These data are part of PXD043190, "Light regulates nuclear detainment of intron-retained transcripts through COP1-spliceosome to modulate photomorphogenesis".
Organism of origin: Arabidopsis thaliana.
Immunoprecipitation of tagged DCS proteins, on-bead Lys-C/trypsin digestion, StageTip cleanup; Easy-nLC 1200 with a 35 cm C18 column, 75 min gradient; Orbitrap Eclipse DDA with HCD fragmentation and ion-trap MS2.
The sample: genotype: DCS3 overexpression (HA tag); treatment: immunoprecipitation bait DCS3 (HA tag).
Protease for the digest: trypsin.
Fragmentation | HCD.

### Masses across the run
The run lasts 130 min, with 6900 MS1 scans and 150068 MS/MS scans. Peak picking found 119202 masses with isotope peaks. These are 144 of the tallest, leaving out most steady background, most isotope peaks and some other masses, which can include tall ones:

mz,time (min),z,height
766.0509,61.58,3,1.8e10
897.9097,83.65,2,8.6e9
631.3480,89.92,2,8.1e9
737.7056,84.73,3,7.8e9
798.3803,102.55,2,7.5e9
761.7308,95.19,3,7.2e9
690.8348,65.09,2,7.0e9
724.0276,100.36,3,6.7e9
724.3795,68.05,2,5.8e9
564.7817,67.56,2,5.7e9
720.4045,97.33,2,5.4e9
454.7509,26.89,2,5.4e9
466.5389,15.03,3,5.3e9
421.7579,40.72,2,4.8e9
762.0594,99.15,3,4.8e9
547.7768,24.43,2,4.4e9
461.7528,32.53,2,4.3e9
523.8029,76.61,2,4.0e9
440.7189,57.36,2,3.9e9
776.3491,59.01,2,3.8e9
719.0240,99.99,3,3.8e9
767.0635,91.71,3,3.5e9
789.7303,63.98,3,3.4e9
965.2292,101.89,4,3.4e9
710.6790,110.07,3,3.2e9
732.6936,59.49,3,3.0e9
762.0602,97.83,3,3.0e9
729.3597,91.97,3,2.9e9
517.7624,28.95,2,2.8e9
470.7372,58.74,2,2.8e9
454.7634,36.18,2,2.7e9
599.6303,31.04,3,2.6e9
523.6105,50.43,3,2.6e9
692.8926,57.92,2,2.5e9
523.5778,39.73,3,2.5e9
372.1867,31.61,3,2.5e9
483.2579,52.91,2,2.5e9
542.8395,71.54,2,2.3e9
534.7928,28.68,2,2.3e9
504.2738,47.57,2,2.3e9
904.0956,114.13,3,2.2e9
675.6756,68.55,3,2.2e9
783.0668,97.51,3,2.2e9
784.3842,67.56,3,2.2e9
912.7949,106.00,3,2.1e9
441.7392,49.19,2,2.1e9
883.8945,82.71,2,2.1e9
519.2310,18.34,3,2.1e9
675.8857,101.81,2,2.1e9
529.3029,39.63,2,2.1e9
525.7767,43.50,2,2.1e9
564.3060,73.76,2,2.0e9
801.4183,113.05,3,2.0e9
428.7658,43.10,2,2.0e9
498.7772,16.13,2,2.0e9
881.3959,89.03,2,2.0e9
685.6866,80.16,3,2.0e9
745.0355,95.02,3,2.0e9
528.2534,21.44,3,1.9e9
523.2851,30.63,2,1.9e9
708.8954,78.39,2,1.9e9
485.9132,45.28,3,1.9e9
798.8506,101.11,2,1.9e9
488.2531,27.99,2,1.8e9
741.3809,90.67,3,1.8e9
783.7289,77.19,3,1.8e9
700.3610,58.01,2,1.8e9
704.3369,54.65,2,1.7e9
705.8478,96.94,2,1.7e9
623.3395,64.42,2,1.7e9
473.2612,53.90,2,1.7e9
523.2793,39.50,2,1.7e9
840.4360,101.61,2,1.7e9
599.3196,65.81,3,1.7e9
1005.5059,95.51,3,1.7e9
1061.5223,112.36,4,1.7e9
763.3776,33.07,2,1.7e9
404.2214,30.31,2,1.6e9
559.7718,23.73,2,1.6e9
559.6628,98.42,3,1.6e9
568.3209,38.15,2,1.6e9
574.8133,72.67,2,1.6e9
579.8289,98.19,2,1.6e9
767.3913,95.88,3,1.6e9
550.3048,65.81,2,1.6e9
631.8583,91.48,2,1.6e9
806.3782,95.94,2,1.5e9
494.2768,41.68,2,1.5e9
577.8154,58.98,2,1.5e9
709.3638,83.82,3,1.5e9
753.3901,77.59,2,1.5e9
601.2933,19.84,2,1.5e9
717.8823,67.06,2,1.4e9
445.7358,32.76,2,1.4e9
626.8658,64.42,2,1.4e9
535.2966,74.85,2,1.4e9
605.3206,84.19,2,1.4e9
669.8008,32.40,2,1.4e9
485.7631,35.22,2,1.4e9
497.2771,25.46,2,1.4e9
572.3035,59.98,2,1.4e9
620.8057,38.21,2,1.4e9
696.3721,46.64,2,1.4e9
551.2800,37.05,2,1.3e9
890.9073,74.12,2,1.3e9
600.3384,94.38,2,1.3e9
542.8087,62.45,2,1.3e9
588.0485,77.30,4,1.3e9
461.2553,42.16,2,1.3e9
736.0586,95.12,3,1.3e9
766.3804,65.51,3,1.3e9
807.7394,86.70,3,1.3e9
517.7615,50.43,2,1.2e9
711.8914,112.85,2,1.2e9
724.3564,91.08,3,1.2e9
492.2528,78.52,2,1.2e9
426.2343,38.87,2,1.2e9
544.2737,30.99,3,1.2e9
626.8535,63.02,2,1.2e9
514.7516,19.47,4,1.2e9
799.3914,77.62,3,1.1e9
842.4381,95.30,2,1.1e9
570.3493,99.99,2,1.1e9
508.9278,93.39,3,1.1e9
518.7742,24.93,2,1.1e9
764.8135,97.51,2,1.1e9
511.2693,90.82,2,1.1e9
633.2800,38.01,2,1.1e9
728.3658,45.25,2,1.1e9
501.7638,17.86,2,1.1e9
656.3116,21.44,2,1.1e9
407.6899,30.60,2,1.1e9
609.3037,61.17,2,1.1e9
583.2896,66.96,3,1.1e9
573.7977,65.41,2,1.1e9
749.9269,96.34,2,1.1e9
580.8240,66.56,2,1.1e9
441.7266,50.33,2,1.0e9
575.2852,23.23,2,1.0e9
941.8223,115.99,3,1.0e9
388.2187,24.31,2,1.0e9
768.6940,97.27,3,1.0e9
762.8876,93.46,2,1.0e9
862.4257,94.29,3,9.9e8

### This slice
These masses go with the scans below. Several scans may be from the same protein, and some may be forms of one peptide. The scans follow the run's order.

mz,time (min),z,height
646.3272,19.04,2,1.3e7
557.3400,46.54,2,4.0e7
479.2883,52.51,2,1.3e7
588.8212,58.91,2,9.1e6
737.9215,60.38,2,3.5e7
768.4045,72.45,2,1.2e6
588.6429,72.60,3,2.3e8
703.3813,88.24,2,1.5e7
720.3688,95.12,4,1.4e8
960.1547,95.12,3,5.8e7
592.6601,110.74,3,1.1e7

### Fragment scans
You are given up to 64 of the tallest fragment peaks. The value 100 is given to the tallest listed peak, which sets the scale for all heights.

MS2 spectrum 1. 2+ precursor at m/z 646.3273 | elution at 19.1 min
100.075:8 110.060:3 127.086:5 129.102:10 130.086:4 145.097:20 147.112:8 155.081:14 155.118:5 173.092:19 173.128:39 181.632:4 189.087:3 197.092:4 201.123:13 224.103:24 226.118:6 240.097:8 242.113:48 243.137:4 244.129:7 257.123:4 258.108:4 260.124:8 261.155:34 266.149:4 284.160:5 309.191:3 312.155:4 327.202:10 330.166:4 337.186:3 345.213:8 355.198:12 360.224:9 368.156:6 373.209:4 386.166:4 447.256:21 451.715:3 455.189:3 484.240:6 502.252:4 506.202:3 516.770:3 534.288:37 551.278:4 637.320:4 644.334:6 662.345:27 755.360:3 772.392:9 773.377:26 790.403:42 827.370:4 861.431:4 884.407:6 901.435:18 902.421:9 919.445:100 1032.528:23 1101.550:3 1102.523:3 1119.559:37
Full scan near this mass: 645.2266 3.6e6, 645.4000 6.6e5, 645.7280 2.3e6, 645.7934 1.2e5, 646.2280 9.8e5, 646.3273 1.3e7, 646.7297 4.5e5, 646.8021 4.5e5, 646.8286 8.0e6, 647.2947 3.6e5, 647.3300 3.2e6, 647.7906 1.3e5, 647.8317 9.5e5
Top candidate: not identified

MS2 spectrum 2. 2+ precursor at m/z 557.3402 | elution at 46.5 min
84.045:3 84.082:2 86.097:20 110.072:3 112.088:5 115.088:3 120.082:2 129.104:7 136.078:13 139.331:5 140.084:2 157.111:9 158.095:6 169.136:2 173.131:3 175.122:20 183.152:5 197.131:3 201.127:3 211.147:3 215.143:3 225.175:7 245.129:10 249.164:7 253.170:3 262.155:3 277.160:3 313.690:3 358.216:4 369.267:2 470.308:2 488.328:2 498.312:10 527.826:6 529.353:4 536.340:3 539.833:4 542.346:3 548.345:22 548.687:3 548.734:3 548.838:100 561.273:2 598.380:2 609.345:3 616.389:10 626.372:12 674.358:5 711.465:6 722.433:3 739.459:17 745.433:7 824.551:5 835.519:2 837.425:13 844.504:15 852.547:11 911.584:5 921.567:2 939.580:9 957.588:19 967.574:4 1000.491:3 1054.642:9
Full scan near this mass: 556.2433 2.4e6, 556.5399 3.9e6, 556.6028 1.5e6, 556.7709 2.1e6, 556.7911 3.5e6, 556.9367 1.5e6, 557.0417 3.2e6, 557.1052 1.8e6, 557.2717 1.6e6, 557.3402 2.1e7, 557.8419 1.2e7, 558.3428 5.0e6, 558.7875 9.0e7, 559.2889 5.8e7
Top candidate: RIVEQLLSR
Estimated probability: 0.99
Explained peaks: imm(E-18) = 84.045; imm(L/I) = 86.097; imm(R-17) = 112.088; y1-18 = 157.111; y1-17 = 158.095; internal-LS-28 = 173.131; y1 = 175.122; internal-LS = 201.127; y2-17 = 245.129; b2-17 = 253.170; y2 = 262.155; b5^2+ = 313.690; y3-17 = 358.216; b3 = 369.267; y4 = 488.328; b4 = 498.312; precursor-18^2+ = 548.345; precursor-17^2+ = 548.838; y5-18 = 598.380; b5-17 = 609.345; y5 = 616.389; b5 = 626.372; a6 = 711.465; b6-17 = 722.433; b6 = 739.459; y6 = 745.433; a7 = 824.551; b7-17 = 835.519; y7 = 844.504; b7 = 852.547; a8 = 911.584; b8-18 = 921.567; b8 = 939.580; y8 = 957.588

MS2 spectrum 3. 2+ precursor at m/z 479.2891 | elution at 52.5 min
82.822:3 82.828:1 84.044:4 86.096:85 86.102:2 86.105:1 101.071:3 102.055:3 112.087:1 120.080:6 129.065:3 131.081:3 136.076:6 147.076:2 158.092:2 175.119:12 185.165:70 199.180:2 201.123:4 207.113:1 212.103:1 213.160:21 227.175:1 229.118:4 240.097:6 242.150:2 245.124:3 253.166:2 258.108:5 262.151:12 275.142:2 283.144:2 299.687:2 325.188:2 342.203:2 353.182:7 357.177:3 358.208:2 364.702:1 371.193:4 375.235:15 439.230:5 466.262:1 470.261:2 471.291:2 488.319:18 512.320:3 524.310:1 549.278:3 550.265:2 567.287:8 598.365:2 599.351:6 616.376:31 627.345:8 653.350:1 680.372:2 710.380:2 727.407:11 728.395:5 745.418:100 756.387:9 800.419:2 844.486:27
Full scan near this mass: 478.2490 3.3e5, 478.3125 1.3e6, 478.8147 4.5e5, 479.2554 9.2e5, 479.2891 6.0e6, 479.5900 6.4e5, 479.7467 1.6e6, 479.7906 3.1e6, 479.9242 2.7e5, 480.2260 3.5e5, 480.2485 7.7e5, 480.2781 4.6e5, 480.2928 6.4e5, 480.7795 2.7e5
Against scan 2, this peptide measures about 156.10 Da lighter. Shared peaks include that scan's y1, y2, y4, y5, y6 and y7. Shifted by that mass: that scan's b3 to 213.160 (b2 here), b4 to 342.203 (b3 here), b5 to 470.261 (b4 here).
Top candidate: IVEQLLSR
Estimated probability: 0.98
Explained peaks: imm(E-18) = 84.044; imm(L/I) = 86.096; imm(Q) = 101.071; imm(E) = 102.055; imm(R-17) = 112.087; y1-17 = 158.092; y1 = 175.119; a2 = 185.165; internal-LL-28 = 199.180; internal-LS = 201.123; b2 = 213.160; internal-LL = 227.175; internal-VE = 229.118; internal-EQ-18 = 240.097; internal-QL = 242.150; y2-17 = 245.124; internal-EQ = 258.108; y2 = 262.151; y5-18^2+ = 299.687; b3 = 342.203; internal-EQL-18 = 353.182; internal-VEQ = 357.177; y3-17 = 358.208; y6-17^2+ = 364.702; internal-EQL = 371.193; y3 = 375.235; b4 = 470.261; y4-17 = 471.291; y4 = 488.319; y5-18 = 598.365; y5-17 = 599.351; y5 = 616.376; y6-18 = 727.407; y6-17 = 728.395; y6 = 745.418; y7 = 844.486

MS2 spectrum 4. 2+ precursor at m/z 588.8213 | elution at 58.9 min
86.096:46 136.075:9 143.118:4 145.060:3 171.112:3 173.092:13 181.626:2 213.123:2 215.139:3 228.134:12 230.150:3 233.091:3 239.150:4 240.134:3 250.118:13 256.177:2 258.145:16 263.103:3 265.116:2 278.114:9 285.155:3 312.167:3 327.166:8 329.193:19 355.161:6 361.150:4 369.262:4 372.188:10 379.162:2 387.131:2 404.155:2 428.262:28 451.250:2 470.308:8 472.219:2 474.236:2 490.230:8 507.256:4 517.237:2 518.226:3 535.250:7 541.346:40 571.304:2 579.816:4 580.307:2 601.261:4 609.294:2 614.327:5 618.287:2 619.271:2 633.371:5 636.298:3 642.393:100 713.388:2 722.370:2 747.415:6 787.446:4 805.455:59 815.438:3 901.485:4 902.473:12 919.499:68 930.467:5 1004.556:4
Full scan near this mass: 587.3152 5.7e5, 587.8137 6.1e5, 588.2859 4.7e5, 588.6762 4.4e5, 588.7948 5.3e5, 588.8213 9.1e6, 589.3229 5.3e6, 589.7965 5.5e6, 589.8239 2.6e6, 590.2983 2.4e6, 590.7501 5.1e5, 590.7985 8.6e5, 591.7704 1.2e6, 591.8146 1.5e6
Top candidate: SGINYTIVRPG
Estimated probability: 0.99
Explained peaks: imm(L/I) = 86.096; imm(Y) = 136.075; internal-GI-28 = 143.118; b2 = 145.060; internal-GI = 171.112; y2 = 173.092; internal-TI = 215.139; internal-IN = 228.134; a3 = 230.150; b3-18 = 240.134; internal-NY-28 = 250.118; internal-VR = 256.177; b3 = 258.145; internal-YT = 265.116; internal-NY = 278.114; internal-GIN = 285.155; y3-17 = 312.167; y3 = 329.193; b4-17 = 355.161; internal-NYT-18 = 361.150; internal-IVR = 369.262; b4 = 372.188; internal-NYT = 379.162; y4 = 428.262; y8-18^2+ = 451.250; internal-TIVR = 470.308; a5 = 507.256; b5-18 = 517.237; b5-17 = 518.226; b5 = 535.250; y5 = 541.346; precursor-18^2+ = 579.816; precursor-17^2+ = 580.307; b6-18 = 618.287; b6-17 = 619.271; b6 = 636.298; y6 = 642.393; y7-18 = 787.446; y7 = 805.455; y8-18 = 901.485; y8-17 = 902.473; y8 = 919.499; b9 = 1004.556

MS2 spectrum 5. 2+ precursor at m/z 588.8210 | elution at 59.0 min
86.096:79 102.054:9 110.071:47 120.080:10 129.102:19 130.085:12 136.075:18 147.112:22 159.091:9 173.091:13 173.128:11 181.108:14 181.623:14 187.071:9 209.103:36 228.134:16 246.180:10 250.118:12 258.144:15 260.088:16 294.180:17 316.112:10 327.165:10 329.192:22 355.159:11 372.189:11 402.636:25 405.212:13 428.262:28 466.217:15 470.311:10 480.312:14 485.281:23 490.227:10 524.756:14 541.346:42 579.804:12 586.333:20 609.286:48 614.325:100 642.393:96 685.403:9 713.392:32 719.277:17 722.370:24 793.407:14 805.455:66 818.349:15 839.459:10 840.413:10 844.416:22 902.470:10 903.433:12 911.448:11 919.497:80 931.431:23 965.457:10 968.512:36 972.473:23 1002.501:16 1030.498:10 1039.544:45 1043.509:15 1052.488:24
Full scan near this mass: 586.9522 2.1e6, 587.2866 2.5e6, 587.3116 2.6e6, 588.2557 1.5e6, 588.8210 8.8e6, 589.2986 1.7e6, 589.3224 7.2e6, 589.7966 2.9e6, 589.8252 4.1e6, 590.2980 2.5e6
The same precursor as scan 4 and at about the same time. Recurring here: scan 4's b4, y2, y3, y4, y5, y6, y7 and y8.
Top candidate: SGINYTIVRPG
Estimated probability: 0.99
Explained peaks: imm(L/I) = 86.096; imm(Y) = 136.075; y2 = 173.091; b3 = 258.144; y3 = 329.192; b4-17 = 355.159; b4 = 372.189; y4 = 428.262; internal-TIVR = 470.311; y5 = 541.346; y6 = 642.393; y7 = 805.455; y8-17 = 902.470; y8 = 919.497

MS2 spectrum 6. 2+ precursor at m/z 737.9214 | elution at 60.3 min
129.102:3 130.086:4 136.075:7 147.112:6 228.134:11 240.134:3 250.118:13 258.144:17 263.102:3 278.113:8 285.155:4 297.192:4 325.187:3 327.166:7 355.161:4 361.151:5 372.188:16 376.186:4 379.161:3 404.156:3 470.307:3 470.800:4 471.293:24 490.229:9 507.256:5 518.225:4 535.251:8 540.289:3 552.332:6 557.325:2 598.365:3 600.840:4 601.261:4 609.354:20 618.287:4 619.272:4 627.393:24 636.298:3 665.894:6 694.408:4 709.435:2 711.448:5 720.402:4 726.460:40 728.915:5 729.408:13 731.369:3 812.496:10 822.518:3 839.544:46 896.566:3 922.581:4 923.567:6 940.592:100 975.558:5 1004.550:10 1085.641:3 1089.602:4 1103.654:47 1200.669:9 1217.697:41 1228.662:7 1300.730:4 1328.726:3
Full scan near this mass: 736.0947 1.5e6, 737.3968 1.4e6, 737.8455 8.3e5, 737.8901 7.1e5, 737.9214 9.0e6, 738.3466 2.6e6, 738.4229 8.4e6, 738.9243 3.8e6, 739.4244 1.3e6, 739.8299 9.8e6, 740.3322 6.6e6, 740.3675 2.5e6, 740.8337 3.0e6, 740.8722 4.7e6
Relative to scan 4, this peptide measures about 298.20 Da heavier. Shared peaks include that scan's b3, b4, b5, b6 and b9. Shifted by that mass: that scan's y2 to 471.293 (y5 here), y3 to 627.393 (y6 here), y4 to 726.460 (y7 here), y5 to 839.544 (y8 here), y6 to 940.592 (y9 here).
Top candidate: SGINYTIVRPGGLK
Estimated probability: 0.99
Explained peaks: y1-18 = 129.102; y1-17 = 130.086; imm(Y) = 136.075; y1 = 147.112; internal-IN = 228.134; b3-18 = 240.134; internal-NY-28 = 250.118; b3 = 258.144; internal-NY = 278.113; internal-GIN = 285.155; internal-PGGL = 325.187; b4-17 = 355.161; internal-NYT-18 = 361.151; b4 = 372.188; internal-NYT = 379.161; internal-TIVR = 470.307; y9^2+ = 470.800; y5 = 471.293; a5 = 507.256; b5-17 = 518.225; b5 = 535.251; y10^2+ = 552.332; y11-17^2+ = 600.840; y11^2+ = 609.354; b6-18 = 618.287; b6-17 = 619.272; y6 = 627.393; b6 = 636.298; y12^2+ = 665.894; y13^2+ = 694.408; y7-17 = 709.435; y7 = 726.460; precursor-18^2+ = 728.915; precursor-17^2+ = 729.408; b7-18 = 731.369; y8-17 = 822.518; y8 = 839.544; y9-18 = 922.581; y9-17 = 923.567; y9 = 940.592; b9 = 1004.550; y10-18 = 1085.641; y10 = 1103.654; y11-17 = 1200.669; y11 = 1217.697; a13 = 1300.730; b13 = 1328.726

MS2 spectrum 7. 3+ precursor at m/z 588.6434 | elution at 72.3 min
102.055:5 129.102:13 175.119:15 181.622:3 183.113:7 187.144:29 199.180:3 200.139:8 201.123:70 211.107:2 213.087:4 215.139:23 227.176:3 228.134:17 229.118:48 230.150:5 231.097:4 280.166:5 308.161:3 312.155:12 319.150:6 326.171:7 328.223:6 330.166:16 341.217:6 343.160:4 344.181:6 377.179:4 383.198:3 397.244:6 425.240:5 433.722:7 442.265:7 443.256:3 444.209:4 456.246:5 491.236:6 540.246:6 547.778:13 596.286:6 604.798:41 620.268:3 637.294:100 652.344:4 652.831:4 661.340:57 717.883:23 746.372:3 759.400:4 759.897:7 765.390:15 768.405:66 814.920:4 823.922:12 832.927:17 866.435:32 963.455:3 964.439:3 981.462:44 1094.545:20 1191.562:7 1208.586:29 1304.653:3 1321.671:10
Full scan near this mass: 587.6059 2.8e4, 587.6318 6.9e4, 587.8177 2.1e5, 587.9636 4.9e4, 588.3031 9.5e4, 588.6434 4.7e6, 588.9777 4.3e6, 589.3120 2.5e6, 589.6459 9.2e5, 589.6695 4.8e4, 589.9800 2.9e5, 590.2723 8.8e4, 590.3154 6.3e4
Top candidate: VETLLNLDTKPYSDR
Estimated probability: 0.99
Explained peaks: imm(E) = 102.055; y1 = 175.119; internal-TL-28 = 187.144; internal-LL-28 = 199.180; internal-LN-28 = 200.139; a2 = 201.123; b2-18 = 211.107; internal-ET-18 = 213.087; internal-TL = 215.139; internal-LL = 227.176; internal-LN = 228.134; b2 = 229.118; internal-TK = 230.150; internal-ET = 231.097; b3-18 = 312.155; y5^2+ = 319.150; internal-ETL-18 = 326.171; internal-TLL = 328.223; b3 = 330.166; internal-LLN = 341.217; internal-NLD = 343.160; internal-ETL = 344.181; y3 = 377.179; y6^2+ = 383.198; b4-18 = 425.240; y7^2+ = 433.722; internal-TLLN = 442.265; internal-NLDT = 444.209; internal-LNLD = 456.246; y8^2+ = 491.236; y4 = 540.246; y9^2+ = 547.778; y10-17^2+ = 596.286; y10^2+ = 604.798; y5-17 = 620.268; y5 = 637.294; y11-17^2+ = 652.831; y11^2+ = 661.340; y12^2+ = 717.883; y13-18^2+ = 759.400; y13-17^2+ = 759.897; y6 = 765.390; y13^2+ = 768.405; y14-18^2+ = 823.922; y14^2+ = 832.927; y7 = 866.435; y8-18 = 963.455; y8-17 = 964.439; y8 = 981.462; y9 = 1094.545; y10-17 = 1191.562; y10 = 1208.586; y11-17 = 1304.653; y11 = 1321.671

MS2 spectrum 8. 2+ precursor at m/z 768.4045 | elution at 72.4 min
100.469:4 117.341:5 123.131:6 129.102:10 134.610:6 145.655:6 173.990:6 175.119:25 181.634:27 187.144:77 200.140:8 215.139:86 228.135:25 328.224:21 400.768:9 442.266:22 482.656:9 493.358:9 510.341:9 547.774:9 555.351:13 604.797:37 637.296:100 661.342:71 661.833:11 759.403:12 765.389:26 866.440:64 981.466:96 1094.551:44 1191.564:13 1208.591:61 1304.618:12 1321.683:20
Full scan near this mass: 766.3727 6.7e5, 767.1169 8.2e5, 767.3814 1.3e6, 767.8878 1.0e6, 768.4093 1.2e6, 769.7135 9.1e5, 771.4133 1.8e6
Relative to scan 7, this peptide measures about 228.11 Da lighter. Shared peaks include that scan's y7, y8, y9, y9^2+, y10, y10^2+, y11 and y11^2+.
Top candidate: TLLNLDTKPYSDR
Estimated probability: 0.99
Explained peaks: y1 = 175.119; a2 = 187.144; internal-LN-28 = 200.140; b2 = 215.139; internal-LN = 228.135; b3 = 328.224; b4 = 442.266; y9^2+ = 547.774; b5 = 555.351; y10^2+ = 604.797; y5 = 637.296; y11^2+ = 661.342; precursor-18^2+ = 759.403; y6 = 765.389; y7 = 866.440; y8 = 981.466; y9 = 1094.551; y10-17 = 1191.564; y10 = 1208.591; y11 = 1321.683

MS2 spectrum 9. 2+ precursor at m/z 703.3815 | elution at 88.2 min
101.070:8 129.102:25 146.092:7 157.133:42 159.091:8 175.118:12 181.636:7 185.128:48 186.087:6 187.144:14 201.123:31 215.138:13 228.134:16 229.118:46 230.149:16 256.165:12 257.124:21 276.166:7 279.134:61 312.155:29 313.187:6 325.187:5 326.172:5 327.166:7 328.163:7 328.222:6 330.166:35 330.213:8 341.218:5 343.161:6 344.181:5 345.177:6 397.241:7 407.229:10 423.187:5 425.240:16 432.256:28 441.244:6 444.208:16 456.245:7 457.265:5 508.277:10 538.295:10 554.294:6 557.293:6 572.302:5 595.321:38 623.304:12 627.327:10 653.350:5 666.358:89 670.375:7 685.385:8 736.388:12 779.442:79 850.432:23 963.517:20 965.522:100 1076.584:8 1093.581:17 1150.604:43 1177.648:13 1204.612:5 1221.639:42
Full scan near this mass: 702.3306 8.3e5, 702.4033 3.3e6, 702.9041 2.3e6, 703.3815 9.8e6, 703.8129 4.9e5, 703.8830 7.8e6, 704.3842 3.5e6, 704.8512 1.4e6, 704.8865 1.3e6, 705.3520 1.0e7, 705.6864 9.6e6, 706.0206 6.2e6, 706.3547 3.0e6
Against scan 7, this peptide measures about 358.16 Da lighter. Recurring here: that scan's b2 and b3. Moved by the same mass: scan 7's y5 to 279.134 (y2 here), y6 to 407.229 (y3 here), y7 to 508.277 (y4 here), y8 to 623.304 (y5 here), y9 to 736.388 (y6 here).
Top candidate: VETLLNLDTKPY
Estimated probability: 0.99
Explained peaks: a2 = 201.123; b2 = 229.118; y2 = 279.134; b3-18 = 312.155; internal-ETL-18 = 326.172; internal-DTK-18 = 327.166; internal-TLL = 328.222; b3 = 330.166; internal-LLN = 341.218; internal-NLD = 343.161; internal-ETL = 344.181; internal-DTK = 345.177; y3 = 407.229; b4-18 = 425.240; internal-NLDT = 444.208; internal-LNLD = 456.245; internal-ETLL = 457.265; y4 = 508.277; y5 = 623.304; b6-17 = 653.350; b6 = 670.375; y6 = 736.388; y7 = 850.432; y8 = 963.517; y10 = 1177.648

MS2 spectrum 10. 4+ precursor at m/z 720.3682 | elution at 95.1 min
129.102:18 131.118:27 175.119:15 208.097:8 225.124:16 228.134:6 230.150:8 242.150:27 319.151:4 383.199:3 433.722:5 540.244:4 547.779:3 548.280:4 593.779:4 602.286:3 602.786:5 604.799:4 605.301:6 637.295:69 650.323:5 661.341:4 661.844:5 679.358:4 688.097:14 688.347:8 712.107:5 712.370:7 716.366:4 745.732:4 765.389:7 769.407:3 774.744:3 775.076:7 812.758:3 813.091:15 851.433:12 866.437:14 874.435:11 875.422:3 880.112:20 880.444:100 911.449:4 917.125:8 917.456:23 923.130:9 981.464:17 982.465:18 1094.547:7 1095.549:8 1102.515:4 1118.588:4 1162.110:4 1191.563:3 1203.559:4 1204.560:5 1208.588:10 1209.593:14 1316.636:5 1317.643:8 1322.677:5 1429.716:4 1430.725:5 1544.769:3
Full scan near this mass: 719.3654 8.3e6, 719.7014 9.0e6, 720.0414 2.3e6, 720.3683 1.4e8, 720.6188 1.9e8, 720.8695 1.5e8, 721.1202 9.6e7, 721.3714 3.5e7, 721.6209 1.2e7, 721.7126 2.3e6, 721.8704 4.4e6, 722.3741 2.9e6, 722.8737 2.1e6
Against scan 7, the neutral mass is about 1114.54 Da heavier. Shared peaks include scan 7's y7, y7^2+, y8, y9, y9^2+, y10, y10^2+ and y11^2+.
Top candidate: LQSDNSTVNRVETLLNLDTKPYSDR
Estimated probability: 0.90
Explained peaks: y1 = 175.119; b2-17 = 225.124; b2 = 242.150; y5^2+ = 319.151; y6^2+ = 383.199; y7^2+ = 433.722; y4 = 540.244; y9^2+ = 547.779; y9^2+ isotope = 548.280; y10^2+ = 604.799; y5 = 637.295; y11^2+ = 661.341; y11^2+ isotope = 661.844; y6 = 765.389; y7 = 866.437; y8 = 981.464; y8 isotope = 982.465; y9 = 1094.547; y9 isotope = 1095.549; y10-17 = 1191.563; y10 = 1208.588; y10 isotope = 1209.593

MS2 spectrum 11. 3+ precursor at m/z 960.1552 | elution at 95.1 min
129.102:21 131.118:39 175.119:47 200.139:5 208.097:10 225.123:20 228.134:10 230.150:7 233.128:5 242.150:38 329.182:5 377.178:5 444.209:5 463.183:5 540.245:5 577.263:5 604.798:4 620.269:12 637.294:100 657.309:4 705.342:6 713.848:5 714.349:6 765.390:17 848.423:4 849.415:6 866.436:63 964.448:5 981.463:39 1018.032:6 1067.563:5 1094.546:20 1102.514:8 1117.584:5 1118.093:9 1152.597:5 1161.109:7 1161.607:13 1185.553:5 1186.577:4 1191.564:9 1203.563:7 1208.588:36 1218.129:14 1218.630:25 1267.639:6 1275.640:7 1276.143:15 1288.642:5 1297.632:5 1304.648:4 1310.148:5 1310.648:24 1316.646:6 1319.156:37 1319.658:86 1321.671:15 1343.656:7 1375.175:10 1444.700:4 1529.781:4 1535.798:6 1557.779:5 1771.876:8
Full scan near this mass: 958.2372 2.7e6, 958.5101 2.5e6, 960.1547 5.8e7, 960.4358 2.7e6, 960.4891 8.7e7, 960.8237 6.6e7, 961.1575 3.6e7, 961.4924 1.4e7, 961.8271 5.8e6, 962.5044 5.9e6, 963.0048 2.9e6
The same neutral mass as scan 10, at another charge and at about the same time. Shared peaks include scan 10's y4, y5, y6, y7, y8, y9, y10 and y10^2+.
Top candidate: LQSDNSTVNRVETLLNLDTKPYSDR
Estimated probability: 0.99
Explained peaks: y1 = 175.119; internal-LN-28 = 200.139; b2-17 = 225.123; internal-LN = 228.134; internal-TK = 230.150; b2 = 242.150; b3 = 329.182; y3 = 377.178; b4 = 444.209; internal-PYSD = 463.183; y4 = 540.245; y10^2+ = 604.798; y5-17 = 620.269; y5 = 637.294; b13-18^2+ = 713.848; b13-18^2+ isotope = 714.349; y6 = 765.390; y7-18 = 848.423; y7-17 = 849.415; y7 = 866.436; y8 = 981.463; y9 = 1094.546; y19^2+ = 1117.584; y19^2+ isotope = 1118.093; y20-17^2+ = 1152.597; y20^2+ = 1161.109; b21-17^2+ = 1161.607; y10-17 = 1191.564; y10 = 1208.588; y21^2+ = 1218.129; y21^2+ isotope = 1218.630; y22^2+ = 1275.640; y22^2+ isotope = 1276.143; y11-17 = 1304.648; y23-18^2+ = 1310.148; y23-17^2+ = 1310.648; y23^2+ = 1319.156; y23^2+ isotope = 1319.658; y11 = 1321.671; b12 = 1343.656; b13 = 1444.700; a14 = 1529.781; y13 = 1535.798; b14 = 1557.779

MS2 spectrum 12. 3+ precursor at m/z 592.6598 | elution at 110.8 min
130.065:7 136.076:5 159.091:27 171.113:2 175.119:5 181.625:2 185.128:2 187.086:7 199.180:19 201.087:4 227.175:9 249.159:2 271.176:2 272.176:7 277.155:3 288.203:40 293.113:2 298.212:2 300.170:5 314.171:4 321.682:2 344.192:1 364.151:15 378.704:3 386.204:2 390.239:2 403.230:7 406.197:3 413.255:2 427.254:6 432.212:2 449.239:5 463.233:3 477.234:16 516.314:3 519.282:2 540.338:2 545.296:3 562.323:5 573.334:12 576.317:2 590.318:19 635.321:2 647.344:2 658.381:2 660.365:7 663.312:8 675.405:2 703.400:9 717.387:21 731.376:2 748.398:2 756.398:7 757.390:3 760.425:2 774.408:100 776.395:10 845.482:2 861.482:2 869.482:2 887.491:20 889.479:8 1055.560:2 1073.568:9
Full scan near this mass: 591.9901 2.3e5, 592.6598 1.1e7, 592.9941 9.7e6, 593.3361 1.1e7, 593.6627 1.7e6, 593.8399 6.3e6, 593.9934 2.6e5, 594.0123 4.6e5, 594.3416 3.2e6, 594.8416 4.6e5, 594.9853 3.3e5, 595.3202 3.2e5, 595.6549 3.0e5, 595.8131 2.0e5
Top candidate: IIAEYIWIGGSGIDLR
Estimated probability: 0.99
Explained peaks: imm(Y) = 136.076; imm(W) = 159.091; internal-IG = 171.113; y1 = 175.119; internal-IA = 185.128; a2 = 199.180; internal-AE = 201.087; b2 = 227.175; internal-YI-28 = 249.159; y2-17 = 271.176; internal-IW-28 = 272.176; internal-YI = 277.155; y2 = 288.203; internal-EY = 293.113; b3 = 298.212; internal-IW = 300.170; internal-IAE = 314.171; y6-18^2+ = 321.682; internal-AEY = 364.151; y8-18^2+ = 378.704; y3-17 = 386.204; y3 = 403.230; internal-EYI = 406.197; internal-IWI = 413.255; b4 = 427.254; internal-YIW = 463.233; internal-IAEY = 477.234; y4 = 516.314; a5 = 562.323; y5 = 573.334; internal-YIWI = 576.317; b5 = 590.318; y6 = 660.365; a6 = 675.405; b6 = 703.400; y7 = 717.387; y13-17^2+ = 731.376; y8-18 = 756.398; y8 = 774.408; a7 = 861.482; y9-18 = 869.482; y9 = 887.491; b7 = 889.479; y10-18 = 1055.560; y10 = 1073.568

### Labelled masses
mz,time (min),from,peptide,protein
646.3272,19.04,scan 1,not assigned,-
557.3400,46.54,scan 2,RIVEQLLSR,At2g34460
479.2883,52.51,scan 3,IVEQLLSR,At2g34460
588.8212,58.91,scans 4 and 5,SGINYTIVRPG,At2g34460
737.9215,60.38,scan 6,SGINYTIVRPGGLK,At2g34460
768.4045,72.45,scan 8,TLLNLDTKPYSDR,GLN2
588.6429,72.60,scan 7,VETLLNLDTKPYSDR,GLN2
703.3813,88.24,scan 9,VETLLNLDTKPY,GLN2
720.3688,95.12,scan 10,LQSDNSTVNRVETLLNLDTKPYSDR,GLN2
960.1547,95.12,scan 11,LQSDNSTVNRVETLLNLDTKPYSDR,GLN2
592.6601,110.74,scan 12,IIAEYIWIGGSGIDLR,GLN2

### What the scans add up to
- Scans 2, 3, 4, 5 and 6: 4 peptides of Uncharacterized protein At2g34460, chloroplastic (At2g34460, Q8H124). These scans cover residues 61-69 and 200-213 of its 280 residues.
- Scans 7, 8, 9, 10, 11 and 12: 5 peptides of Glutamine synthetase, chloroplastic/mitochondrial (GLN2, Q43127). These scans cover residues 52-92 of its 430 residues.